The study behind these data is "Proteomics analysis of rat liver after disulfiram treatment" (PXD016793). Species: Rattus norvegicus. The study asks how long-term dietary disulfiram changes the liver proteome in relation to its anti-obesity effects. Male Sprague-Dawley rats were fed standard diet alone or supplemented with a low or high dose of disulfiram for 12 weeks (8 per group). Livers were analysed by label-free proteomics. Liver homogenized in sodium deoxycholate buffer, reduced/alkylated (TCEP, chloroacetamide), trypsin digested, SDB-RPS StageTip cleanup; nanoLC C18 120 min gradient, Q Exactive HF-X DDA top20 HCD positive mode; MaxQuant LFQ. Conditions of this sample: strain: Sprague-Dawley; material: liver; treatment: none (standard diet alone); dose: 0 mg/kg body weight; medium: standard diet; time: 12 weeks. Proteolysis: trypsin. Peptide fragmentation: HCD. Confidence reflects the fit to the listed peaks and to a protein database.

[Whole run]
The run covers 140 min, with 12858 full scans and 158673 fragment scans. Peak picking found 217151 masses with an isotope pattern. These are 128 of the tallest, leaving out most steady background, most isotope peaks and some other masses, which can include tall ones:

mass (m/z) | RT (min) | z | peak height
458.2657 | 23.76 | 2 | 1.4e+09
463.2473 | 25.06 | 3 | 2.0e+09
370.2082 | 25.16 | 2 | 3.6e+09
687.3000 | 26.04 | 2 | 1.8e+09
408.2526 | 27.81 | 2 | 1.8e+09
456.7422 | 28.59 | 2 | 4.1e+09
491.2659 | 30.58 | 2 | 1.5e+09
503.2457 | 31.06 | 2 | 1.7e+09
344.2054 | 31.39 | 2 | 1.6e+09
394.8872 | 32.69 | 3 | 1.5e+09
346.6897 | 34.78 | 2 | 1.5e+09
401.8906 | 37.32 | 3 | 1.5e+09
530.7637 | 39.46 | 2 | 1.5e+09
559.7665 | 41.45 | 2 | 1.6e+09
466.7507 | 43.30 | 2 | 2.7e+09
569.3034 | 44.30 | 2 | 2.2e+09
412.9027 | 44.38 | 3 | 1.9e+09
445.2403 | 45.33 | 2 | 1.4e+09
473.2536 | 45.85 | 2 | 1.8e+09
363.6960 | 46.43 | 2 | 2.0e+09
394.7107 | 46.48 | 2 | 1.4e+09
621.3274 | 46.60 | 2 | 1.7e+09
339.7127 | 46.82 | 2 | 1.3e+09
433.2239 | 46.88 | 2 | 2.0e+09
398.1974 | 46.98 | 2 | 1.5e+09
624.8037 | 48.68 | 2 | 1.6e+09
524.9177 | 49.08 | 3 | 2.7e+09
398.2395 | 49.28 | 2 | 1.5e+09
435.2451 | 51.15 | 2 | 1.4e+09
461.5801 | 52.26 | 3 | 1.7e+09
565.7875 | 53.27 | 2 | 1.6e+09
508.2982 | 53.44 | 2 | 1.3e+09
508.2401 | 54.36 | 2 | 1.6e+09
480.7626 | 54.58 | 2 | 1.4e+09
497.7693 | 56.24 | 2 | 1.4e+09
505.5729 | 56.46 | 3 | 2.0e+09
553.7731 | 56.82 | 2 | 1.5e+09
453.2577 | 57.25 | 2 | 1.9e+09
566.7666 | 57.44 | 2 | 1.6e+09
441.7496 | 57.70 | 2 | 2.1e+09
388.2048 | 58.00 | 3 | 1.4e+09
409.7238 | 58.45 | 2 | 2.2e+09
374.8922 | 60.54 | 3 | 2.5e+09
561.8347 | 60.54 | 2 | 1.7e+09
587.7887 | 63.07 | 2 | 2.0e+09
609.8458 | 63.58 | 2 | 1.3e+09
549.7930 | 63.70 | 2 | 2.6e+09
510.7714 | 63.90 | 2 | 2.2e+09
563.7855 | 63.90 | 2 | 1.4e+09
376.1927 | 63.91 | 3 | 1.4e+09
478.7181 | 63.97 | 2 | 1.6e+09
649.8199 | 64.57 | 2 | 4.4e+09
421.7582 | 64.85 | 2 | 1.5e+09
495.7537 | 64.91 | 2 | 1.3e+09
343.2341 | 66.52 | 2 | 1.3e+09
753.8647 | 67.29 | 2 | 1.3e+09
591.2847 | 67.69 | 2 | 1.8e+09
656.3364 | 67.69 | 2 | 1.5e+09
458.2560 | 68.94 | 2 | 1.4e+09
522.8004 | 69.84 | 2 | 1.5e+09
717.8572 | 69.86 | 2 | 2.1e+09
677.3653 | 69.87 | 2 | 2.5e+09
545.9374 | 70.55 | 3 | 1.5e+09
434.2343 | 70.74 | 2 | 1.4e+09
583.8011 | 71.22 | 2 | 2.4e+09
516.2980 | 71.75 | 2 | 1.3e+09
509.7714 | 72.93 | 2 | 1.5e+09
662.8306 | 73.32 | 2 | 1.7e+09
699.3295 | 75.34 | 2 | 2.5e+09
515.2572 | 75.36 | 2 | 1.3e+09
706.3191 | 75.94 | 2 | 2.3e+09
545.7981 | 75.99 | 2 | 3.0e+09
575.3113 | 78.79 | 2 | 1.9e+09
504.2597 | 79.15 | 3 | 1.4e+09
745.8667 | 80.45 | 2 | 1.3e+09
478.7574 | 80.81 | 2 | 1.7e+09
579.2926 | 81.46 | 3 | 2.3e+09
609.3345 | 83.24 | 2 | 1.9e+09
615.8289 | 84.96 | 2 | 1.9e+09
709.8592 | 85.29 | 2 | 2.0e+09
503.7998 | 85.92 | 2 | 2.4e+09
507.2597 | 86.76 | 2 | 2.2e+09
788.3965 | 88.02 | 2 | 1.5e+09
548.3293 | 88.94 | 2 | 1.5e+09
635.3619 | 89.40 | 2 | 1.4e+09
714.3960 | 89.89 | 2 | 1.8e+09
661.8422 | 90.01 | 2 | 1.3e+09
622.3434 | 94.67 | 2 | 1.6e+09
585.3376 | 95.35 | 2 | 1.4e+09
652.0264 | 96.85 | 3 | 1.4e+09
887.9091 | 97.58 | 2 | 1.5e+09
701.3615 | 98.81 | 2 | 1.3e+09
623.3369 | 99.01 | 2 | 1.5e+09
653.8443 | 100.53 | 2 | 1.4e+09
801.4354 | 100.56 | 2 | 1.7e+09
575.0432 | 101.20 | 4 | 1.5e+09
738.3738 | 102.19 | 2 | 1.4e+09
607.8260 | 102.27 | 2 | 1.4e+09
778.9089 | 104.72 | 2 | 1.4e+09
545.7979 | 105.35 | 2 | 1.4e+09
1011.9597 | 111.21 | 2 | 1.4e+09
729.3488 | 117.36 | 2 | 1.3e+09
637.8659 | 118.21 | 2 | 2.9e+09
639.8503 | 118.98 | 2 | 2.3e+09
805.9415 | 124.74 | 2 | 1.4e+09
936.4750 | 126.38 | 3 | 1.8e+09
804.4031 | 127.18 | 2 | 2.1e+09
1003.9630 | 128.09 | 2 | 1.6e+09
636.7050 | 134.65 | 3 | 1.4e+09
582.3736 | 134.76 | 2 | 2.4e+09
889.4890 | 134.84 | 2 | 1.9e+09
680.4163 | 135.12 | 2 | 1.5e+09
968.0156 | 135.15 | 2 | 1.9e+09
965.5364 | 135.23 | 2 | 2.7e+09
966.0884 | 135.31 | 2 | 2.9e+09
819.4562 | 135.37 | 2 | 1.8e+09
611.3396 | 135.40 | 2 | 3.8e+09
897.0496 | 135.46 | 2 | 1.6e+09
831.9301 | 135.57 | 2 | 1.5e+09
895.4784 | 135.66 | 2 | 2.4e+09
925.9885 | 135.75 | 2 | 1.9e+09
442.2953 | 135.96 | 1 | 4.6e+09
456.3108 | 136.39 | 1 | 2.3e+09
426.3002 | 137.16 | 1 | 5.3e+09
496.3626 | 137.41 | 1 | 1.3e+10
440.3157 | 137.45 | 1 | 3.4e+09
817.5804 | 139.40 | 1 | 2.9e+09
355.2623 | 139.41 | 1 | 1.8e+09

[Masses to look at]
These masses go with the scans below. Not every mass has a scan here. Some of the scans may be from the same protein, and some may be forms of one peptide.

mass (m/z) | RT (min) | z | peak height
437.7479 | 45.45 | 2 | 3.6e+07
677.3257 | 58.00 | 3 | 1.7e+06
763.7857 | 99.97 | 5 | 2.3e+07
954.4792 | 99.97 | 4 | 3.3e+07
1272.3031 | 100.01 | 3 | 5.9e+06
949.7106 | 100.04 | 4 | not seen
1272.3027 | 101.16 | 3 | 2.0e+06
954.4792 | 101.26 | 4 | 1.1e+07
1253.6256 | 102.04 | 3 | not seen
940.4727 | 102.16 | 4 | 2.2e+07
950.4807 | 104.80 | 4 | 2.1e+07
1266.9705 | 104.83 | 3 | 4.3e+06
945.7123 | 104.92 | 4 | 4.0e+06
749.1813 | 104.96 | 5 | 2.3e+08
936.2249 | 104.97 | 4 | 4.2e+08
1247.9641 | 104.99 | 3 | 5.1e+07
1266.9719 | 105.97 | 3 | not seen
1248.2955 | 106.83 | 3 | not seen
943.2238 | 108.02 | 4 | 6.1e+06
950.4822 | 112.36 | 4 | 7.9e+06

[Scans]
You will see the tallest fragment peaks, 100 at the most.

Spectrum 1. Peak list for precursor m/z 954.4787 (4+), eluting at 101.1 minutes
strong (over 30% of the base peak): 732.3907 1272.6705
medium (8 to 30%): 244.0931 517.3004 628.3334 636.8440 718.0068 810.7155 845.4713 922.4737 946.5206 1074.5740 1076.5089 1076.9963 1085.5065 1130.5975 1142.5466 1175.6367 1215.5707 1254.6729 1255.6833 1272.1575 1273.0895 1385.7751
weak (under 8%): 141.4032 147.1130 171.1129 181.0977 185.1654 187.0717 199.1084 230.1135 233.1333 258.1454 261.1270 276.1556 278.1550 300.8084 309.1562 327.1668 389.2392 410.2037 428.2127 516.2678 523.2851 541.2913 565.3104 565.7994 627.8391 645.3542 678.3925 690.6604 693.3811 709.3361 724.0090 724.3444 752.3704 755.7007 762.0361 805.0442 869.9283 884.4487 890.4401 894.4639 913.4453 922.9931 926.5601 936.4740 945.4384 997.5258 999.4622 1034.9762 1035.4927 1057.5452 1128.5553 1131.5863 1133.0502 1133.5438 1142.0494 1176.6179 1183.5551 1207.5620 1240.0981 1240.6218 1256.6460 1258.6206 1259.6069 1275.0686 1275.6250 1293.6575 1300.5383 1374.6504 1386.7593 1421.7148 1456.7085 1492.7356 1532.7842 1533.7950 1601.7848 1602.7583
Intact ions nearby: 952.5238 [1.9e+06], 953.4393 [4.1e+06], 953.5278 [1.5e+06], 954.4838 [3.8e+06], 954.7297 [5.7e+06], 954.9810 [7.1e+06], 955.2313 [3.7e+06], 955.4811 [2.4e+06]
Shortlist:
#1 VISH(+57.02)AISEHVEDAGVHSGDATLM(+15.99)LPTQTISQGAIEK (confidence 55%)
#2 (+57.02)-VISHAISEHVEDAGVHSGDATLM(+15.99)LPTQTISQGAIEK (confidence 15%)
Source protein: Carbamoyl-phosphate synthase [ammonia], mitochondrial (Cps1, P07756), if the peptide is right
Interpreted peaks, taking the likeliest candidate: 147.11 -> y1 | 171.11 -> internal PT-CO | 181.10 -> internal PT-H2O | 185.17 -> a2 | 187.07 -> internal DA | 199.11 -> internal PT | 230.11 -> internal TQ | 233.13 -> internal LM(+15.99)-CO | 244.09 -> internal DAG | 258.15 -> y2-H2O | 261.13 -> internal LM(+15.99) | 276.16 -> y2 | 309.16 -> internal PTQ-H2O | 327.17 -> internal PTQ | 389.24 -> y3 | 428.21 -> internal PTQT | 516.27 -> b9 2+ | 517.30 -> y5 | 565.31 -> b5 | 565.80 -> b10 2+ | 627.84 -> y12-H2O 2+ | 628.33 -> y6-NH3 | 636.84 -> y12 2+ | 645.35 -> y6 | 678.39 -> b6 | 693.38 -> y13 2+ | 724.01 -> b21 3+ | 724.34 -> b21 3+ 13C | 732.39 -> y7 | 810.72 -> b23 3+ | 845.47 -> y8 | 869.93 -> b16 2+ | 894.46 -> b8 | 913.45 -> b17 2+ | 946.52 -> y9 | 999.46 -> b19 2+ | 1034.98 -> b20 2+ | 1057.55 -> y10-NH3 | 1074.57 -> y10 | 1076.51 -> b21-H2O 2+ | 1085.51 -> b21 2+ | 1130.60 -> b10 | 1133.05 -> b22-H2O 2+ | 1133.54 -> b22-H2O 2+ 13C | 1142.05 -> b22 2+ | 1142.55 -> b22 2+ 13C | 1175.64 -> y11 | 1215.57 -> b23 2+ | 1254.67 -> y12-H2O | 1255.68 -> y12-H2O 13C | 1272.67 -> y12 | 1374.65 -> b12 | 1385.78 -> y13 | 1532.78 -> y14 | 1533.80 -> y14 13C | 1601.78 -> b15

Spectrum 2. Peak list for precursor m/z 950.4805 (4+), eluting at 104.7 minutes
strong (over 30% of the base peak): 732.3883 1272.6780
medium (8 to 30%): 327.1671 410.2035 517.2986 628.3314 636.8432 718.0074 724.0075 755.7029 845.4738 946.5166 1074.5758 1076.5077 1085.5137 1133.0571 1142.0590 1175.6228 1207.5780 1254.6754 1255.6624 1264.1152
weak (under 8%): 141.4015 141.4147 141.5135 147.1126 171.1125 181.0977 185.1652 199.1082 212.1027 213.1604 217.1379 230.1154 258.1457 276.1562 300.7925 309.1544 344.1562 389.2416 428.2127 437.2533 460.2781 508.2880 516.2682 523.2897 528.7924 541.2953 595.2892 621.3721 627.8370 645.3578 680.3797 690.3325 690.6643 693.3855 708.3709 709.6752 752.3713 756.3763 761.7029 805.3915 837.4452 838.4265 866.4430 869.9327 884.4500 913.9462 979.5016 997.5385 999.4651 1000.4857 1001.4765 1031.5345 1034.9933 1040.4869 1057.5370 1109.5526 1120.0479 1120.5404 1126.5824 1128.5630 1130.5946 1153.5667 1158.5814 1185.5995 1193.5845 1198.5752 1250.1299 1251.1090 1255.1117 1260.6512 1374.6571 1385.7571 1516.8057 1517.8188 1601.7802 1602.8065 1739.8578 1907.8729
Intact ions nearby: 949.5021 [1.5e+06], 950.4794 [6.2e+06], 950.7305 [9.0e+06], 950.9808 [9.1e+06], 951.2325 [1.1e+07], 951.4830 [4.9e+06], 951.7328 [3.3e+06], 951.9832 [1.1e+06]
Shortlist:
#1 VISHAISEH(+57.02)VEDAGVHSGDATLMLPTQTISQGAIEK (confidence 90%)
Source protein: Carbamoyl-phosphate synthase [ammonia], mitochondrial (Cps1, P07756)
Interpreted peaks: 147.11 -> y1 | 171.11 -> internal PT-CO | 181.10 -> internal PT-H2O | 185.17 -> a2 | 199.11 -> internal PT | 212.10 -> internal TQ-H2O | 213.16 -> b2 | 230.12 -> internal TQ | 258.15 -> y2-H2O | 276.16 -> y2 | 309.15 -> internal PTQ-H2O | 327.17 -> internal PTQ | 344.16 -> internal SQGA | 389.24 -> y3 | 428.21 -> internal PTQT | 437.25 -> b4 | 460.28 -> y4 | 508.29 -> b5 | 516.27 -> b9 2+ | 517.30 -> y5 | 528.79 -> y10-H2O 2+ | 541.30 -> internal PTQTI | 621.37 -> b6 | 627.84 -> y12-H2O 2+ | 628.33 -> y6-NH3 | 636.84 -> y12 2+ | 645.36 -> y6 | 690.33 -> b20 3+ | 690.66 -> b20 3+ 13C | 693.39 -> y13 2+ | 724.01 -> b21 3+ | 732.39 -> y7 | 761.70 -> b22 3+ | 805.39 -> b23 3+ | 837.45 -> b8 | 845.47 -> y8 | 869.93 -> b16 2+ | 946.52 -> y9 | 999.47 -> b19 2+ | 1031.53 -> b9 | 1034.99 -> b20 2+ | 1057.54 -> y10-NH3 | 1074.58 -> y10 | 1076.51 -> b21-H2O 2+ | 1085.51 -> b21 2+ | 1130.59 -> b10 | 1133.06 -> b22-H2O 2+ | 1142.06 -> b22 2+ | 1158.58 -> y11-NH3 | 1175.62 -> y11 | 1198.58 -> b23-H2O 2+ | 1207.58 -> b23 2+ | 1254.68 -> y12-H2O | 1255.11 -> b24-H2O 2+ | 1255.66 -> y12-NH3 | 1264.12 -> b24 2+ | 1272.68 -> y12 | 1374.66 -> b12 | 1385.76 -> y13 | 1516.81 -> y14 | 1517.82 -> y14 13C | 1601.78 -> b15

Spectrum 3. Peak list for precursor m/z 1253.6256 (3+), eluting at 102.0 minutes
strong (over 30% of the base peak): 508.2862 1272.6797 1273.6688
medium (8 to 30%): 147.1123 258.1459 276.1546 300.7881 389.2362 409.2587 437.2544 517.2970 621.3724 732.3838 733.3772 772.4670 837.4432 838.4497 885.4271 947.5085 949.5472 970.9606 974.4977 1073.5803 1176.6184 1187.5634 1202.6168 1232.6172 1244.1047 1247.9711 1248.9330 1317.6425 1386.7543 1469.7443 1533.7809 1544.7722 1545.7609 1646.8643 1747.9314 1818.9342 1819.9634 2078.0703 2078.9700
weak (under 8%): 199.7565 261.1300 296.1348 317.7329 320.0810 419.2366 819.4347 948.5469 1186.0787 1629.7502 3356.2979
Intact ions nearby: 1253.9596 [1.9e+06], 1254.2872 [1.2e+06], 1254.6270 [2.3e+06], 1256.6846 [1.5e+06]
Relative to scan 2, the neutral mass is about 40.04 Da lighter. The peaks in common include that scan's b4, b5, b6, b8, y1, y2, y3 and y5.
Shortlist:
#1 VISHAISEHVEDAGVHSGDATLM(+15.99)LPTQTISQ(+0.98)GAIEK (confidence 90%)
Source protein: Carbamoyl-phosphate synthase [ammonia], mitochondrial (Cps1, P07756)
Interpreted peaks: 147.11 -> y1 | 258.15 -> y2-H2O | 276.15 -> y2 | 296.13 -> internal SHA | 389.24 -> y3 | 409.26 -> a4 | 419.24 -> b4-H2O | 437.25 -> b4 | 508.29 -> b5 | 517.30 -> y5 | 621.37 -> b6 | 733.38 -> y7 | 819.43 -> b8-H2O | 837.44 -> b8 | 947.51 -> y9 | 970.96 -> b19 2+ | 974.50 -> b9 | 1073.58 -> b10 | 1176.62 -> y11 | 1186.08 -> y23 2+ | 1202.62 -> b11 | 1247.97 -> p-NH3 3+ | 1273.67 -> y12 | 1317.64 -> b12 | 1386.75 -> y13 | 1533.78 -> y14 | 1544.77 -> b15 | 1646.86 -> y15 | 1747.93 -> y16 | 1818.93 -> y17 | 2078.07 -> y20

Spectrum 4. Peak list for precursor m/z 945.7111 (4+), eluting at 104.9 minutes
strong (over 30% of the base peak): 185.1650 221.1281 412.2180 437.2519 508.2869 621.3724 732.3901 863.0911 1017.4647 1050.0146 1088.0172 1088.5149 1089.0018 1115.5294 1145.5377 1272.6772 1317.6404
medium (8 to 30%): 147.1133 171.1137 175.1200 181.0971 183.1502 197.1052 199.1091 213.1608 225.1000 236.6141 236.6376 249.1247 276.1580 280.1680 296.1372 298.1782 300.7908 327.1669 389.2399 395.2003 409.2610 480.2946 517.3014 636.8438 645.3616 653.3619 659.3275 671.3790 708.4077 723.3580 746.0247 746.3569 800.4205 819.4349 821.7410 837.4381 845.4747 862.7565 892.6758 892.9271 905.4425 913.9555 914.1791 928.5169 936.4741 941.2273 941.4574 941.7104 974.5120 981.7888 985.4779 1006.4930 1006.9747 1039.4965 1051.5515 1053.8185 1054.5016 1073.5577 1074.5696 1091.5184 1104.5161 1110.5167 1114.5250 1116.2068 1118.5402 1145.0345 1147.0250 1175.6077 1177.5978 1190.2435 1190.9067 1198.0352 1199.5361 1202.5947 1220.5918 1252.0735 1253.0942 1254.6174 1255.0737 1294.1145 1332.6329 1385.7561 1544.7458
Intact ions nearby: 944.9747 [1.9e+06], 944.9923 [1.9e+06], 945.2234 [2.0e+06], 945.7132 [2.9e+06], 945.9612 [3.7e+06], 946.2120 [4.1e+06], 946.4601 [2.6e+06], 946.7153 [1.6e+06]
Against scan 2, the neutral mass is about 19.08 Da lighter. Recurring here: that scan's y6, y7, y8, y10, y11, y12, y12 2+ and y13. Moved by the same mass, divided by the ion's charge: scan 2's b23 2+ to 1198.04.
Shortlist:
#1 VISHAISEHVEDAGVHSGDATLMLPTQTISQGAIEK with a calcium ion in place of two protons (+37.947 Da); the site is not settled (confidence 90%)
Source protein: Carbamoyl-phosphate synthase [ammonia], mitochondrial (Cps1, P07756)
Interpreted peaks: 147.11 -> y1 | 171.11 -> internal PT-CO | 181.10 -> internal PT-H2O | 185.17 -> a2 | 197.11 -> internal SH-CO | 199.11 -> internal PT | 213.16 -> b2 | 225.10 -> internal SH | 276.16 -> y2 | 296.14 -> internal SHA | 327.17 -> internal PTQ | 389.24 -> y3 | 437.25 -> b4 | 480.29 -> a5 | 508.29 -> b5 | 517.30 -> y5 | 621.37 -> b6 | 636.84 -> y12 2+ | 645.36 -> y6 | 659.33 -> b12 2+ | 708.41 -> b7 | 723.36 -> b14 2+ | 732.39 -> y7 | 746.02 -> y21 3+ | 746.36 -> y21 3+ 13C | 819.43 -> b8-H2O | 821.74 -> y24 3+ | 837.44 -> b8 | 845.47 -> y8 | 892.68 -> y34 4+ | 892.93 -> y34 4+ 13C | 928.52 -> y9-H2O | 941.46 -> p-NH3 4+ | 941.71 -> p-NH3 4+ 13C | 974.51 -> b9 | 981.79 -> y28 3+ | 1006.49 -> y19 2+ | 1050.01 -> y20 2+ | 1053.82 -> y30 3+ | 1073.56 -> b10 | 1074.57 -> y10 | 1088.51 -> b31 3+ | 1091.52 -> y31 3+ | 1118.54 -> y21 2+ | 1175.61 -> y11 | 1198.04 -> b23 2+ | 1202.59 -> b11 | 1272.68 -> y12 | 1294.11 -> b25-H2O 2+ | 1317.64 -> b12 | 1385.76 -> y13 | 1544.75 -> b15

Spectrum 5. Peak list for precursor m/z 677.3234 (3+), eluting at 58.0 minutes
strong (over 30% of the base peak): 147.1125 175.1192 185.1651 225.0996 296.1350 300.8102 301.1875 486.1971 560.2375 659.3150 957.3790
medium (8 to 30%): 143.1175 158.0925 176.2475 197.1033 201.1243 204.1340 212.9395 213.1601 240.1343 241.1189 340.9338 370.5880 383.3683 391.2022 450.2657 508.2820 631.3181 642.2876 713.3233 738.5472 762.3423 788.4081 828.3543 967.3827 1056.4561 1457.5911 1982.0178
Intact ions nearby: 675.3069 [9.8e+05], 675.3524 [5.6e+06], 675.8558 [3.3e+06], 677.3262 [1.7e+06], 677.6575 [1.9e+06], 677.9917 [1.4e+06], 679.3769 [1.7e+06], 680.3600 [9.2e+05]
Relative to scan 4, the neutral mass is about 1749.87 Da lighter. Shared peaks include scan 4's b2, b5 and b12 2+.
Shortlist:
#1 VISHAISEHVEDAGVHSGDA (confidence 90%)
Source protein: Carbamoyl-phosphate synthase [ammonia], mitochondrial (Cps1, P07756)
Interpreted peaks: 185.17 -> a2 | 213.16 -> b2 | 296.14 -> internal SHA | 486.20 -> y5 | 508.28 -> b5 | 642.29 -> y7 | 659.32 -> b12 2+ | 713.32 -> y8 | 828.35 -> y9 | 957.38 -> y10 | 1056.46 -> y11

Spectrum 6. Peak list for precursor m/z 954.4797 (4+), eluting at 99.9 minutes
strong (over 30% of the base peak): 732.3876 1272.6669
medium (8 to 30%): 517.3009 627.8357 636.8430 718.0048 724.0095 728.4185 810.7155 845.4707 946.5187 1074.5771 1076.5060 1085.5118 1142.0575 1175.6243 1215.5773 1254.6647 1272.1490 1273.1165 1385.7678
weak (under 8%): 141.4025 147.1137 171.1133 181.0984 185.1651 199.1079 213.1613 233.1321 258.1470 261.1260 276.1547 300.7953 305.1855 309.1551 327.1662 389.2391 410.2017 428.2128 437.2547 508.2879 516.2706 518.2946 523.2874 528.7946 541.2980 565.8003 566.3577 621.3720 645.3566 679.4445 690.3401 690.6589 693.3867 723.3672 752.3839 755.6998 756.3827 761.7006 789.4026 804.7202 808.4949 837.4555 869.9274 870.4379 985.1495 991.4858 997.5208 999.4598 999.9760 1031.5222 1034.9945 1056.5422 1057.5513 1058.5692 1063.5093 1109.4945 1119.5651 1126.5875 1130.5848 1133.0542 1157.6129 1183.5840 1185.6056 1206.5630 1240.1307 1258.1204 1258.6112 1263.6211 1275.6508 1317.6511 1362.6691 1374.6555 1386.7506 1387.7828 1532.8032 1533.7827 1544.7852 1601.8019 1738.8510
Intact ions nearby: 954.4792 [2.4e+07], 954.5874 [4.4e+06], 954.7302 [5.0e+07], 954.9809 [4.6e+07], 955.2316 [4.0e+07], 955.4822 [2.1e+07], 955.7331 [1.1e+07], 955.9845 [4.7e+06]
Against scan 2, this peptide measures about 16.00 Da heavier. Shared peaks include that scan's y8, y9, y10, y11, y12, y12 2+, y13 and y13 2+. Moved by the same mass, divided by the ion's charge: scan 2's b23 2+ to 1215.58, b23 3+ to 810.72, y14 to 1532.80.
Shortlist:
#1 VISHAISEH(+57.02)VEDAGVHSGDATLM(+15.99)LPTQTISQGAIEK (confidence 85%)
Source protein: Carbamoyl-phosphate synthase [ammonia], mitochondrial (Cps1, P07756)
Interpreted peaks: 147.11 -> y1 | 171.11 -> internal PT-CO | 181.10 -> internal PT-H2O | 185.17 -> a2 | 199.11 -> internal PT | 213.16 -> b2 | 233.13 -> internal LM(+15.99)-CO | 258.15 -> y2-H2O | 261.13 -> internal LM(+15.99) | 276.15 -> y2 | 309.16 -> internal PTQ-H2O | 327.17 -> internal PTQ | 389.24 -> y3 | 428.21 -> internal PTQT | 437.25 -> b4 | 508.29 -> b5 | 516.27 -> b9 2+ | 517.30 -> y5 | 528.79 -> y10-H2O 2+ | 541.30 -> internal PTQTI | 565.80 -> b10 2+ | 621.37 -> b6 | 627.84 -> y12-H2O 2+ | 636.84 -> y12 2+ | 645.36 -> y6 | 690.34 -> b20 3+ | 693.39 -> y13 2+ | 723.37 -> b13 2+ | 724.01 -> b21 3+ | 732.39 -> y7 | 761.70 -> b22 3+ | 810.72 -> b23 3+ | 837.46 -> b8 | 845.47 -> y8 | 869.93 -> b16 2+ | 946.52 -> y9 | 999.46 -> b19 2+ | 1031.52 -> b9 | 1034.99 -> b20 2+ | 1057.55 -> y10-NH3 | 1074.58 -> y10 | 1076.51 -> b21-H2O 2+ | 1085.51 -> b21 2+ | 1130.58 -> b10 | 1133.05 -> b22-H2O 2+ | 1142.06 -> b22 2+ | 1157.61 -> y11-H2O | 1175.62 -> y11 | 1185.61 -> y23 2+ | 1206.56 -> b23-H2O 2+ | 1215.58 -> b23 2+ | 1254.66 -> y12-H2O | 1272.67 -> y12 | 1374.66 -> b12 | 1385.77 -> y13 | 1532.80 -> y14 | 1601.80 -> b15 | 1738.85 -> b16

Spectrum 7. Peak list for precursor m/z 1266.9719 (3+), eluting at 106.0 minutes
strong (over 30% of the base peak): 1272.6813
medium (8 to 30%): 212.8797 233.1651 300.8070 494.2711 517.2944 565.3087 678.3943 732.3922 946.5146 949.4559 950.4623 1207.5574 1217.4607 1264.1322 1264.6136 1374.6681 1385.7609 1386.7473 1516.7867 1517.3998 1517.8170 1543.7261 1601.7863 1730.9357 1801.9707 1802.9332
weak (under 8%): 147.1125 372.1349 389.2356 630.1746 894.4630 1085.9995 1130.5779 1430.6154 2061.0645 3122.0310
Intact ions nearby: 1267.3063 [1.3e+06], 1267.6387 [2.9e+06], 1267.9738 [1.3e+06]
Shortlist:
#1 VISH(+57.02)AISEHVEDAGVHSGDATLMLPTQTISQGAIEK (confidence 45%)
#2 (+57.02)-VISHAISEHVEDAGVHSGDATLMLPTQTISQGAIEK (confidence 30%)
Source protein: Carbamoyl-phosphate synthase [ammonia], mitochondrial (Cps1, P07756), if the peptide is right
Interpreted peaks, taking the likeliest candidate: 147.11 -> y1 | 389.24 -> y3 | 494.27 -> b4 | 517.29 -> y5 | 565.31 -> b5 | 678.39 -> b6 | 732.39 -> y7 | 894.46 -> b8 | 946.51 -> y9 | 1130.58 -> b10 | 1207.56 -> b23 2+ | 1264.13 -> b24 2+ | 1272.68 -> y12 | 1374.67 -> b12 | 1385.76 -> y13 | 1516.79 -> y14 | 1601.79 -> b15 | 1730.94 -> y16 | 1801.97 -> y17 | 2061.06 -> y20

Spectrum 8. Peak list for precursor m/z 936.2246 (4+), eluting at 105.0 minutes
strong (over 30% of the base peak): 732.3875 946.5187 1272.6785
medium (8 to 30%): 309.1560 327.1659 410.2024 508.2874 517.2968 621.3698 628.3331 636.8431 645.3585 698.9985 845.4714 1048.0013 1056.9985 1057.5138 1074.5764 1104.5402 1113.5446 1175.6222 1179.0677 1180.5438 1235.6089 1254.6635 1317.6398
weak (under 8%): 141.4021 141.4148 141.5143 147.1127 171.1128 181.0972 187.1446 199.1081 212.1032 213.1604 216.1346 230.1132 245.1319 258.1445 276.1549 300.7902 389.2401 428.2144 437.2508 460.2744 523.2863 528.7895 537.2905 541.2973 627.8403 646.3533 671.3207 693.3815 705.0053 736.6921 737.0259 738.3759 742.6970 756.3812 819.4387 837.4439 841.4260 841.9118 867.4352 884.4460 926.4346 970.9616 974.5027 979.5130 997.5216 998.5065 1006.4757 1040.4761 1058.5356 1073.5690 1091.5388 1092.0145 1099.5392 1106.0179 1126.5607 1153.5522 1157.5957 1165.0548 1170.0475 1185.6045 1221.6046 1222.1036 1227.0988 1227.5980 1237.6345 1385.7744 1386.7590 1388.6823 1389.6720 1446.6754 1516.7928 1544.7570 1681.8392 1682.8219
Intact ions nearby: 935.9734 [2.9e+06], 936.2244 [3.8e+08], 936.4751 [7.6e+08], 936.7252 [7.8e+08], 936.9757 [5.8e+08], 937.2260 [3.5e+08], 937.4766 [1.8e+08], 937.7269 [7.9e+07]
Against scan 2, the neutral mass is about 57.02 Da lighter. Shared peaks include scan 2's y9, y10, y11, y12, y12 2+, y13, y13 2+ and y14. Shifted by that mass, divided by the ion's charge: scan 2's b9 to 974.50, b10 to 1073.57, b12 to 1317.64, b15 to 1544.76, b16 2+ to 841.43.
Shortlist:
#1 VISHAISEHVEDAGVHSGDATLMLPTQTISQGAIEK (confidence 99%)
Source protein: Carbamoyl-phosphate synthase [ammonia], mitochondrial (Cps1, P07756)
Interpreted peaks: 147.11 -> y1 | 171.11 -> internal PT-CO | 181.10 -> internal PT-H2O | 199.11 -> internal PT | 212.10 -> internal TQ-H2O | 213.16 -> b2 | 230.11 -> internal TQ | 245.13 -> internal LM | 258.14 -> y2-H2O | 276.15 -> y2 | 309.16 -> internal PTQ-H2O | 327.17 -> internal PTQ | 389.24 -> y3 | 428.21 -> internal PTQT | 437.25 -> b4 | 460.27 -> y4 | 508.29 -> b5 | 517.30 -> y5 | 528.79 -> y10-H2O 2+ | 537.29 -> b10 2+ | 541.30 -> internal PTQTI | 621.37 -> b6 | 627.84 -> y12-H2O 2+ | 628.33 -> y6-NH3 | 636.84 -> y12 2+ | 645.36 -> y6 | 671.32 -> b20 3+ | 693.38 -> y13 2+ | 705.01 -> b21 3+ | 732.39 -> y7 | 742.70 -> b22 3+ | 819.44 -> b8-H2O | 837.44 -> b8 | 841.43 -> b16 2+ | 845.47 -> y8 | 946.52 -> y9 | 970.96 -> b19 2+ | 974.50 -> b9 | 1006.48 -> b20 2+ | 1048.00 -> b21-H2O 2+ | 1057.00 -> b21 2+ | 1073.57 -> b10 | 1074.58 -> y10 | 1104.54 -> b22-H2O 2+ | 1113.54 -> b22 2+ | 1170.05 -> b23-H2O 2+ | 1175.62 -> y11 | 1179.07 -> b23 2+ | 1235.61 -> b24 2+ | 1254.66 -> y12-H2O | 1272.68 -> y12 | 1317.64 -> b12 | 1385.77 -> y13 | 1388.68 -> b13 | 1389.67 -> b27-H2O 2+ | 1516.79 -> y14 | 1544.76 -> b15 | 1681.84 -> b16

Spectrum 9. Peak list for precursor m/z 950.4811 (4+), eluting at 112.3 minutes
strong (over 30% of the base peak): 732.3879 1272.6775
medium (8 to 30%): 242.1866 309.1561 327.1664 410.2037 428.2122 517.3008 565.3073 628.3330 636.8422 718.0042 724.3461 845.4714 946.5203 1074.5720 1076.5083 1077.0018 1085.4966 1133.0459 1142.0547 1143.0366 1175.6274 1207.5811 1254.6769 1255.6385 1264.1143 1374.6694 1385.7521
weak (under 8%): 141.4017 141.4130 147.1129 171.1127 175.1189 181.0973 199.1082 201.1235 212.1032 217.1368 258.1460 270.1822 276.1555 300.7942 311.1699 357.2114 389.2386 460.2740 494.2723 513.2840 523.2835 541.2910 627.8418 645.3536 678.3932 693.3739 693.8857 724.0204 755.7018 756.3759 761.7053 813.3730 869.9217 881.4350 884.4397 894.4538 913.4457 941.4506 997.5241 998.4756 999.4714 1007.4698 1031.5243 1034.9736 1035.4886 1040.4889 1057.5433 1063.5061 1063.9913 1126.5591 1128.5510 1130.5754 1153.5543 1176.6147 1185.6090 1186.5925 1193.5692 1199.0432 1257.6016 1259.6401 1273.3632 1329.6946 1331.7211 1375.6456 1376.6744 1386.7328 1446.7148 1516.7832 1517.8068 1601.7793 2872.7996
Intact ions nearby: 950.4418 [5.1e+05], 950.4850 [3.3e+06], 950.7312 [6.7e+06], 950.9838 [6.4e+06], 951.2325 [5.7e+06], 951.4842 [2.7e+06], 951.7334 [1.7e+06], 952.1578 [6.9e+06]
The same precursor as scan 2, but 8 min later. A modification may sit on another residue here, which would move the fragments between the two sites. Shared peaks include scan 2's y9, y10, y11, y12, y12 2+, y13, y13 2+ and y14.
Shortlist:
#1 (+57.02)-VISHAISEHVEDAGVHSGDATLMLPTQTISQGAIEK (confidence 60%)
Source protein: Carbamoyl-phosphate synthase [ammonia], mitochondrial (Cps1, P07756), if the peptide is right
Interpreted peaks: 147.11 -> y1 | 171.11 -> internal PT-CO | 181.10 -> internal PT-H2O | 199.11 -> internal PT | 201.12 -> internal IS | 242.19 -> a2 | 258.15 -> y2-H2O | 270.18 -> b2 | 276.16 -> y2 | 309.16 -> internal PTQ-H2O | 327.17 -> internal PTQ | 357.21 -> b3 | 389.24 -> y3 | 428.21 -> internal PTQT | 460.27 -> y4 | 494.27 -> b4 | 517.30 -> y5 | 565.31 -> b5 | 627.84 -> y12-H2O 2+ | 628.33 -> y6-NH3 | 636.84 -> y12 2+ | 645.35 -> y6 | 678.39 -> b6 | 693.37 -> y13 2+ | 724.02 -> b21 3+ | 732.39 -> y7 | 761.71 -> b22 3+ | 845.47 -> y8 | 869.92 -> b16 2+ | 894.45 -> b8 | 913.45 -> b17 2+ | 946.52 -> y9 | 999.47 -> b19 2+ | 1031.52 -> b9 | 1034.97 -> b20 2+ | 1057.54 -> y10-NH3 | 1074.57 -> y10 | 1076.51 -> b21-H2O 2+ | 1077.00 -> b21-H2O 2+ 13C | 1085.50 -> b21 2+ | 1130.58 -> b10 | 1133.05 -> b22-H2O 2+ | 1142.05 -> b22 2+ | 1175.63 -> y11 | 1207.58 -> b23 2+ | 1254.68 -> y12-H2O | 1255.64 -> y12-NH3 | 1259.64 -> b11 | 1264.11 -> b24 2+ | 1272.68 -> y12 | 1374.67 -> b12 | 1385.75 -> y13 | 1516.78 -> y14 | 1601.78 -> b15

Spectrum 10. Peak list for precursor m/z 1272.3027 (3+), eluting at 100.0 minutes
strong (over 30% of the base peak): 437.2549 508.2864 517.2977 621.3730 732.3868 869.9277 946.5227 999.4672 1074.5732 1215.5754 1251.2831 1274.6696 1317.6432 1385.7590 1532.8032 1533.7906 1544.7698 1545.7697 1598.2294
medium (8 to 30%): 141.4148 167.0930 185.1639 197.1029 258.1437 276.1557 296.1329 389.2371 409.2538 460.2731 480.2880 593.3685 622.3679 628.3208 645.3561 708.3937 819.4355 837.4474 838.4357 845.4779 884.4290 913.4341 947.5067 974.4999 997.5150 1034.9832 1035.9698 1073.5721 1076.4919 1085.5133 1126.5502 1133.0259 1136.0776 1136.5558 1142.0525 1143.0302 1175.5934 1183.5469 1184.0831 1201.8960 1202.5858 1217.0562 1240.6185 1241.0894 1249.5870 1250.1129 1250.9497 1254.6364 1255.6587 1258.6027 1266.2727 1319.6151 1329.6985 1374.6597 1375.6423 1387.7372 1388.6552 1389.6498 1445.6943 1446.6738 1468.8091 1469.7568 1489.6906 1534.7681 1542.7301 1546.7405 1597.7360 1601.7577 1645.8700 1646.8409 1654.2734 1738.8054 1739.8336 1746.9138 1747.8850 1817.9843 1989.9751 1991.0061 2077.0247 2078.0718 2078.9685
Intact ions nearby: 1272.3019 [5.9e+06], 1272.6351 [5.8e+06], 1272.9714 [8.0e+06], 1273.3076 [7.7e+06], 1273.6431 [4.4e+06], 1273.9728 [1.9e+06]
The same neutral mass as scan 6, at another charge and at about the same time. A modification may sit on another residue here, which would move the fragments between the two sites. The peaks in common include scan 6's y5, y6, y7, y8, y9, y10, y13 and y14.
Shortlist:
#1 VISHAISEHVEDAGVH(+57.02)SGDATLM(+15.99)LPTQTISQGAIEK (confidence 90%)
Source protein: Carbamoyl-phosphate synthase [ammonia], mitochondrial (Cps1, P07756)
Interpreted peaks: 185.16 -> a2 | 258.14 -> y2-H2O | 276.16 -> y2 | 296.13 -> internal SHA | 389.24 -> y3 | 409.25 -> a4 | 437.25 -> b4 | 460.27 -> y4 | 508.29 -> b5 | 517.30 -> y5 | 621.37 -> b6 | 628.32 -> y6-NH3 | 645.36 -> y6 | 708.39 -> b7 | 732.39 -> y7 | 819.44 -> b8-H2O | 837.45 -> b8 | 845.48 -> y8 | 869.93 -> b16 2+ | 913.43 -> b17 2+ | 946.52 -> y9 | 974.50 -> b9 | 999.47 -> b19 2+ | 1034.98 -> b20 2+ | 1073.57 -> b10 | 1074.57 -> y10 | 1076.49 -> b21-H2O 2+ | 1085.51 -> b21 2+ | 1133.03 -> b22-H2O 2+ | 1136.08 -> y21 2+ | 1142.05 -> b22 2+ | 1215.58 -> b23 2+ | 1240.62 -> y24-H2O 2+ | 1255.66 -> y12-NH3 | 1317.64 -> b12 | 1385.76 -> y13 | 1388.66 -> b13 | 1389.65 -> b13 13C | 1445.69 -> b14 | 1532.80 -> y14 | 1544.77 -> b15 | 1545.77 -> b15 13C | 1597.74 -> y30 2+ | 1598.23 -> y30 2+ 13C | 1645.87 -> y15 | 1746.91 -> y16 | 1817.98 -> y17 | 2077.02 -> y20

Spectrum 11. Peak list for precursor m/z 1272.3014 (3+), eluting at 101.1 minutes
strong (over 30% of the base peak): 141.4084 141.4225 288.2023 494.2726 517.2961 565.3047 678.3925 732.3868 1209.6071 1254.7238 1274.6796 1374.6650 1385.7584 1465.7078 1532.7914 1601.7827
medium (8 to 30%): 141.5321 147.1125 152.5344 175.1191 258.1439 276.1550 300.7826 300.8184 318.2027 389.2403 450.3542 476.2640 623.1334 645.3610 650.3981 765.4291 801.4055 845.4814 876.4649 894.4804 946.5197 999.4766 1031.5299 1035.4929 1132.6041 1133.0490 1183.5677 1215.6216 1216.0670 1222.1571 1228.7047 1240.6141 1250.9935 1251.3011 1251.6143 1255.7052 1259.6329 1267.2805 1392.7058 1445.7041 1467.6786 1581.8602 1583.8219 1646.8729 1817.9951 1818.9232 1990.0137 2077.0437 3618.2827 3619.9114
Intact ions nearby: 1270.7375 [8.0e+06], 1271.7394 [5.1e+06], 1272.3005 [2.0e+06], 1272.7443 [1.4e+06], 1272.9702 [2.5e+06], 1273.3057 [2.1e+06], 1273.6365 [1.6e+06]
Shortlist:
#1 VISH(+57.02)AISEHVEDAGVHSGDATLM(+15.99)LPTQTISQGAIEK (confidence 50%)
#2 (+57.02)-VISHAISEHVEDAGVHSGDATLM(+15.99)LPTQTISQGAIEK (confidence 25%)
Source protein: Carbamoyl-phosphate synthase [ammonia], mitochondrial (Cps1, P07756), if the peptide is right
Interpreted peaks, taking the likeliest candidate: 147.11 -> y1 | 258.14 -> y2-H2O | 276.16 -> y2 | 389.24 -> y3 | 476.26 -> b4-H2O | 494.27 -> b4 | 517.30 -> y5 | 565.30 -> b5 | 645.36 -> y6 | 650.40 -> a6 | 678.39 -> b6 | 732.39 -> y7 | 765.43 -> b7 | 801.41 -> b15 2+ | 845.48 -> y8 | 876.46 -> b8-H2O | 894.48 -> b8 | 946.52 -> y9 | 999.48 -> b19 2+ | 1031.53 -> b9 | 1133.05 -> b22-H2O 2+ | 1259.63 -> b11 | 1374.67 -> b12 | 1385.76 -> y13 | 1392.71 -> y27 2+ | 1445.70 -> b13 | 1532.79 -> y14 | 1601.78 -> b15 | 1818.00 -> y17 | 1990.01 -> y19 | 2077.04 -> y20

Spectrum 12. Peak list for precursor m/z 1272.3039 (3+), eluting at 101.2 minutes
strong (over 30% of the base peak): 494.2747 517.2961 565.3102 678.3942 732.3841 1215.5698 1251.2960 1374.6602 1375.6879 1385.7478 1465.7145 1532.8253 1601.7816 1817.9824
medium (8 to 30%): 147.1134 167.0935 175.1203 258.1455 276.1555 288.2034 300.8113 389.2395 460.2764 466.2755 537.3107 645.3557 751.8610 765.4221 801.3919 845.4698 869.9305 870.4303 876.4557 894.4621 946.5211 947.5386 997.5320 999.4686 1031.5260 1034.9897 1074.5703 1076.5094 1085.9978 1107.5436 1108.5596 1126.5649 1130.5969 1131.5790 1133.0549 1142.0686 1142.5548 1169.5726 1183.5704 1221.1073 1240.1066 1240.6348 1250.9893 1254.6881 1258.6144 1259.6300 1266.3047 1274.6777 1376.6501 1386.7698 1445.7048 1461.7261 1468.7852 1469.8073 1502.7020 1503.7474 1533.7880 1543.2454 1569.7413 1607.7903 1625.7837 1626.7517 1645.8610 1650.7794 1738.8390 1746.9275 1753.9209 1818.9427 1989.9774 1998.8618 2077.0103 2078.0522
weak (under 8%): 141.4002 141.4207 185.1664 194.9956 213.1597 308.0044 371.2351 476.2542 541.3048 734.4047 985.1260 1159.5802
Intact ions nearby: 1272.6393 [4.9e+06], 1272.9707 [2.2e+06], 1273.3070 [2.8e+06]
The same neutral mass as scan 6, in a different charge state. A modification may sit on another residue here, which would move the fragments between the two sites. The peaks in common include that scan's y5, y6, y7, y8, y9, y10, y13 and y14.
Shortlist:
#1 VISH(+57.02)AISEHVEDAGVHSGDATLM(+15.99)LPTQTISQGAIEK (confidence 70%)
Source protein: Carbamoyl-phosphate synthase [ammonia], mitochondrial (Cps1, P07756), if the peptide is right
Interpreted peaks: 147.11 -> y1 | 185.17 -> a2 | 213.16 -> b2 | 258.15 -> y2-H2O | 276.16 -> y2 | 371.24 -> y3-H2O | 389.24 -> y3 | 460.28 -> y4 | 466.28 -> a4 | 476.25 -> b4-H2O | 494.27 -> b4 | 517.30 -> y5 | 537.31 -> a5 | 565.31 -> b5 | 645.36 -> y6 | 678.39 -> b6 | 732.38 -> y7 | 751.86 -> b14 2+ | 765.42 -> b7 | 801.39 -> b15 2+ | 845.47 -> y8 | 869.93 -> b16 2+ | 870.43 -> b16 2+ 13C | 876.46 -> b8-H2O | 894.46 -> b8 | 946.52 -> y9 | 999.47 -> b19 2+ | 1031.53 -> b9 | 1034.99 -> b20 2+ | 1074.57 -> y10 | 1076.51 -> b21-H2O 2+ | 1107.54 -> y21 2+ | 1130.60 -> b10 | 1133.05 -> b22-H2O 2+ | 1142.07 -> b22 2+ | 1215.57 -> b23 2+ | 1221.11 -> y24 2+ | 1254.69 -> y12-H2O | 1259.63 -> b11 | 1266.30 -> p-H2O 3+ | 1374.66 -> b12 | 1385.75 -> y13 | 1445.70 -> b13 | 1502.70 -> b14 | 1532.83 -> y14 | 1601.78 -> b15 | 1625.78 -> y31 2+ | 1645.86 -> y15 | 1738.84 -> b16 | 1746.93 -> y16 | 1817.98 -> y17 | 1989.98 -> y19 | 2077.01 -> y20

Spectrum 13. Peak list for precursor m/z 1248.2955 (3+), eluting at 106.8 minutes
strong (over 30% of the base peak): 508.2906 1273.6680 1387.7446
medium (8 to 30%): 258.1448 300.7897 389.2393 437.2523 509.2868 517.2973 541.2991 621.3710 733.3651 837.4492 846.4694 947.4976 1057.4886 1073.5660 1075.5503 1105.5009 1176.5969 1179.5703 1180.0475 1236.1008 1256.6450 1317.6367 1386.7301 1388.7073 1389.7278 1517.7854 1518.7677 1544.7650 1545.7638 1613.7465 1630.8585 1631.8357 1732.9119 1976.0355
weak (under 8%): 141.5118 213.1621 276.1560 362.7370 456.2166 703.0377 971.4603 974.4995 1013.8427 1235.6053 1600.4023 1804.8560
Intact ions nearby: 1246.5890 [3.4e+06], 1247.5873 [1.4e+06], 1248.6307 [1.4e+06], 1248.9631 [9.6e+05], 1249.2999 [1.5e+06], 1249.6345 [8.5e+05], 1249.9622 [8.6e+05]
Compared with scan 8, the neutral mass is about 1.00 Da heavier. Recurring here: that scan's b10, b12, b13, b15, b24 2+, y2, y3 and y5. Moved by the same mass: scan 8's y8 to 846.47, y9 to 947.50, y10 to 1075.55, y11 to 1176.60, y12 to 1273.67.
Shortlist:
#1 VISHAISEHVEDAGVHSGDATLMLPTQTISQ(+0.98)GAIEK (confidence 95%)
Source protein: Carbamoyl-phosphate synthase [ammonia], mitochondrial (Cps1, P07756)
Interpreted peaks: 213.16 -> b2 | 258.14 -> y2-H2O | 276.16 -> y2 | 389.24 -> y3 | 437.25 -> b4 | 508.29 -> b5 | 517.30 -> y5 | 541.30 -> internal PTQTI | 621.37 -> b6 | 733.37 -> y7 | 837.45 -> b8 | 846.47 -> y8 | 947.50 -> y9 | 974.50 -> b9 | 1073.57 -> b10 | 1075.55 -> y10 | 1176.60 -> y11 | 1235.61 -> b24 2+ | 1236.10 -> b24 2+ 13C | 1256.65 -> y12-NH3 | 1273.67 -> y12 | 1317.64 -> b12 | 1386.73 -> y13 | 1387.74 -> y13 13C | 1388.71 -> b13 | 1517.79 -> y14 | 1544.77 -> b15 | 1545.76 -> b15 13C | 1630.86 -> y15

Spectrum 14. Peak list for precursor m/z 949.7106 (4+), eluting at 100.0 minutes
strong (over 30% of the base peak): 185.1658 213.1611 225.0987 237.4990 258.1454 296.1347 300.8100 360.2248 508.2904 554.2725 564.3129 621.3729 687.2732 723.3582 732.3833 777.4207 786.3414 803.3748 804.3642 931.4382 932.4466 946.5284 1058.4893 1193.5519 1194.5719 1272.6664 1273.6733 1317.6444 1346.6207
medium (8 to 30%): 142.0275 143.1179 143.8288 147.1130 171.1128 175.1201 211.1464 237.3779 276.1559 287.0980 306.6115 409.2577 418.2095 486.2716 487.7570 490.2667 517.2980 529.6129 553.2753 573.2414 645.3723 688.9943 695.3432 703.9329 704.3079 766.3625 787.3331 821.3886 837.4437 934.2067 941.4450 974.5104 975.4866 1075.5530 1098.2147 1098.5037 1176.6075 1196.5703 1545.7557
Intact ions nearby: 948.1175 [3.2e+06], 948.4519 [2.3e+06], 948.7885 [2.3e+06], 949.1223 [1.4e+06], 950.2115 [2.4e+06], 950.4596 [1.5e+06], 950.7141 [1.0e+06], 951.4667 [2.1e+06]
Shortlist:
#1 VISHAISEHVEDAGVHSGDATLM(+15.99)LPTQTISQGAIEK plus a calcium ion in place of two protons (+37.947 Da), site not determined (confidence 40%)
Source protein: Carbamoyl-phosphate synthase [ammonia], mitochondrial (Cps1, P07756), if the peptide is right
Interpreted peaks: 147.11 -> y1 | 185.17 -> a2 | 213.16 -> b2 | 258.15 -> y2-H2O | 276.16 -> y2 | 296.13 -> internal SHA | 487.76 -> b9 2+ | 508.29 -> b5 | 517.30 -> y5 | 621.37 -> b6 | 723.36 -> b14 2+ | 732.38 -> y7 | 803.37 -> y23 3+ | 804.36 -> b23 3+ | 837.44 -> b8 | 941.45 -> y27 3+ | 946.53 -> y9 | 974.51 -> b9 | 1272.67 -> y12 | 1273.67 -> y12 13C | 1317.64 -> b12

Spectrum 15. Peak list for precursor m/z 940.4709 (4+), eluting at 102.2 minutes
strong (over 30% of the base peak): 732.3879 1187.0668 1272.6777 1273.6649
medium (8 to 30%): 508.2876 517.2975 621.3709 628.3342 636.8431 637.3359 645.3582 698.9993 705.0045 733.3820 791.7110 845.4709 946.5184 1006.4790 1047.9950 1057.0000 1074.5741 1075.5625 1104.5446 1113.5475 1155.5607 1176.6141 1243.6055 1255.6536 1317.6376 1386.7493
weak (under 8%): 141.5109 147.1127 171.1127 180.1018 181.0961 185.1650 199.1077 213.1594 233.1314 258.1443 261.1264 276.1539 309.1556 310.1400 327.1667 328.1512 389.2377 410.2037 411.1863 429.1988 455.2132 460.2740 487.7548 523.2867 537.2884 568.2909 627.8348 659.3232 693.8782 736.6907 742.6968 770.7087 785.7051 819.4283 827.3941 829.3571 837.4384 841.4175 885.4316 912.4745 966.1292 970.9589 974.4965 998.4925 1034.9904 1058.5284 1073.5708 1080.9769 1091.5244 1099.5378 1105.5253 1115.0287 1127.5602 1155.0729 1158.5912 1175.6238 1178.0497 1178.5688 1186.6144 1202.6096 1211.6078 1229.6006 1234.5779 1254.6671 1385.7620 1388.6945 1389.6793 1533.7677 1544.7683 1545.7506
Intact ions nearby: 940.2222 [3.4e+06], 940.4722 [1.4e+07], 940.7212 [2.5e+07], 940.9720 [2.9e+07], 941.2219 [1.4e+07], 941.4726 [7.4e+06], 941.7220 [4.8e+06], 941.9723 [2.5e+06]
Shortlist:
#1 VISHAISEHVEDAGVHSGDATLM(+15.99)LPTQ(+0.98)TISQGAIEK (confidence 50%)
#2 VISHAISEHVEDAGVHSGDATLM(+15.99)LPTQTISQGAIEK selected as M+1 (confidence 45%)
Source protein: Carbamoyl-phosphate synthase [ammonia], mitochondrial (Cps1, P07756)
Interpreted peaks, taking the likeliest candidate: 147.11 -> y1 | 171.11 -> internal PT-CO | 181.10 -> internal PT-H2O | 185.17 -> a2 | 199.11 -> internal PT | 213.16 -> b2 | 233.13 -> internal LM(+15.99)-CO | 258.14 -> y2-H2O | 261.13 -> internal LM(+15.99) | 276.15 -> y2 | 310.14 -> internal PTQ(+0.98)-H2O | 328.15 -> internal PTQ(+0.98) | 389.24 -> y3 | 429.20 -> internal PTQ(+0.98)T | 460.27 -> y4 | 487.75 -> b9 2+ | 508.29 -> b5 | 517.30 -> y5 | 537.29 -> b10 2+ | 621.37 -> b6 | 628.33 -> y6-NH3 | 637.34 -> y12 2+ | 645.36 -> y6 | 659.32 -> b12 2+ | 693.88 -> y13 2+ | 705.00 -> b21 3+ | 732.39 -> y7 | 742.70 -> b22 3+ | 791.71 -> b23 3+ | 819.43 -> b8-H2O | 837.44 -> b8 | 841.42 -> b16 2+ | 845.47 -> y8 | 946.52 -> y9 | 970.96 -> b19 2+ | 974.50 -> b9 | 1006.48 -> b20 2+ | 1048.00 -> b21-H2O 2+ | 1057.00 -> b21 2+ | 1058.53 -> y10-NH3 | 1073.57 -> b10 | 1075.56 -> y10 | 1099.54 -> y21-NH3 2+ | 1104.54 -> b22-H2O 2+ | 1113.55 -> b22 2+ | 1158.59 -> y11-H2O | 1176.61 -> y11 | 1178.05 -> b23-H2O 2+ | 1187.07 -> b23 2+ | 1202.61 -> b11 | 1243.61 -> b24 2+ | 1255.65 -> y12-H2O | 1273.66 -> y12 | 1317.64 -> b12 | 1386.75 -> y13 | 1388.69 -> b13 | 1533.77 -> y14 | 1544.77 -> b15

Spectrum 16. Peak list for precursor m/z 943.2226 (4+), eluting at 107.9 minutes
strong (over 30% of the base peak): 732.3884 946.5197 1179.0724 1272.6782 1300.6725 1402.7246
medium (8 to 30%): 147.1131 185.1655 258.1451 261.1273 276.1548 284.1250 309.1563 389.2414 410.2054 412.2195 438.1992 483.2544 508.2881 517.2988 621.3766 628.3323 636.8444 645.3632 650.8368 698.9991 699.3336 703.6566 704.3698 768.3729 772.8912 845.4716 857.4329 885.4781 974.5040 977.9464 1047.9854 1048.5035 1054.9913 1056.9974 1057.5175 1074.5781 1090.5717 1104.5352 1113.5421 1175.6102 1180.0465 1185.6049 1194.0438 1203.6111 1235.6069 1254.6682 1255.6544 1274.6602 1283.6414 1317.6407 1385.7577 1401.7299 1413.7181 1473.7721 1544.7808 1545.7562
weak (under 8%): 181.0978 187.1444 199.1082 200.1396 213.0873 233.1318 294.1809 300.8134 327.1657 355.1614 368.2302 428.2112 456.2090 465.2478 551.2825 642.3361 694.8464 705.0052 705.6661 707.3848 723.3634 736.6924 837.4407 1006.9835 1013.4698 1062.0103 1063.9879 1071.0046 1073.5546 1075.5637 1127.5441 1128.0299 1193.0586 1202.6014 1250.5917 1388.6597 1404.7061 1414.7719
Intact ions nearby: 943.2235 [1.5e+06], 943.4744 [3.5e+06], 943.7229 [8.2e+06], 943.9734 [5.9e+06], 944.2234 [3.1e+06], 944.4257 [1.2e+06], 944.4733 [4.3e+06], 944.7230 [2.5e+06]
Shortlist: no reliable match

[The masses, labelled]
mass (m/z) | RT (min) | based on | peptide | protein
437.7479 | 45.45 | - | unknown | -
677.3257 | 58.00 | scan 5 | VISHAISEHVEDAGVHSGDA | Cps1
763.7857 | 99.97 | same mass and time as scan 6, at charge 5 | VISHAISEH(+57.02)VEDAGVHSGDATLM(+15.99)LPTQTISQGAIEK | Cps1
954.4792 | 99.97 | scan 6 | VISHAISEH(+57.02)VEDAGVHSGDATLM(+15.99)LPTQTISQGAIEK | Cps1
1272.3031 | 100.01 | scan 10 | VISHAISEHVEDAGVH(+57.02)SGDATLM(+15.99)LPTQTISQGAIEK | Cps1
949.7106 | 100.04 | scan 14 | VISHAISEHVEDAGVHSGDATLM(+15.99)LPTQTISQGAIEK plus a calcium ion in place of two protons (+37.947 Da), site not determined (only a guess) | Cps1, if the peptide is right
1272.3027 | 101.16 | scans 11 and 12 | VISH(+57.02)AISEHVEDAGVHSGDATLM(+15.99)LPTQTISQGAIEK (uncertain) | Cps1, if the peptide is right
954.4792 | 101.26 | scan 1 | VISH(+57.02)AISEHVEDAGVHSGDATLM(+15.99)LPTQTISQGAIEK (uncertain) | Cps1, if the peptide is right
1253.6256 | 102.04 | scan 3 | VISHAISEHVEDAGVHSGDATLM(+15.99)LPTQTISQ(+0.98)GAIEK | Cps1
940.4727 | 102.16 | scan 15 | VISHAISEHVEDAGVHSGDATLM(+15.99)LPTQ(+0.98)TISQGAIEK (uncertain) | Cps1
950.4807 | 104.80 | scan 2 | VISHAISEH(+57.02)VEDAGVHSGDATLMLPTQTISQGAIEK | Cps1
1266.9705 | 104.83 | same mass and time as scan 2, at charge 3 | VISHAISEH(+57.02)VEDAGVHSGDATLMLPTQTISQGAIEK | Cps1
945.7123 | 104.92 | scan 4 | VISHAISEHVEDAGVHSGDATLMLPTQTISQGAIEK with a calcium ion in place of two protons (+37.947 Da); the site is not settled | Cps1
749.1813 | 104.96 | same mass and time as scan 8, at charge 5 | VISHAISEHVEDAGVHSGDATLMLPTQTISQGAIEK | Cps1
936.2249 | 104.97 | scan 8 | VISHAISEHVEDAGVHSGDATLMLPTQTISQGAIEK | Cps1
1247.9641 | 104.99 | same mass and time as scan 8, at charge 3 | VISHAISEHVEDAGVHSGDATLMLPTQTISQGAIEK | Cps1
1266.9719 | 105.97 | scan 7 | VISH(+57.02)AISEHVEDAGVHSGDATLMLPTQTISQGAIEK (only a guess) | Cps1, if the peptide is right
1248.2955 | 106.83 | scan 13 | VISHAISEHVEDAGVHSGDATLMLPTQTISQ(+0.98)GAIEK | Cps1
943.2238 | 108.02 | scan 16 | unknown | -
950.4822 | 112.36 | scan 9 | (+57.02)-VISHAISEHVEDAGVHSGDATLMLPTQTISQGAIEK (uncertain) | Cps1, if the peptide is right

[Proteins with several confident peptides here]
- Scans 2, 3, 4, 5, 6, 8, 10, 13 and 15: 2 peptides of Carbamoyl-phosphate synthase [ammonia], mitochondrial (Cps1, P07756). These scans cover residues 1187-1222 of its 1500 residues. Scans 1, 7, 9, 11, 12 and 14 may belong here too.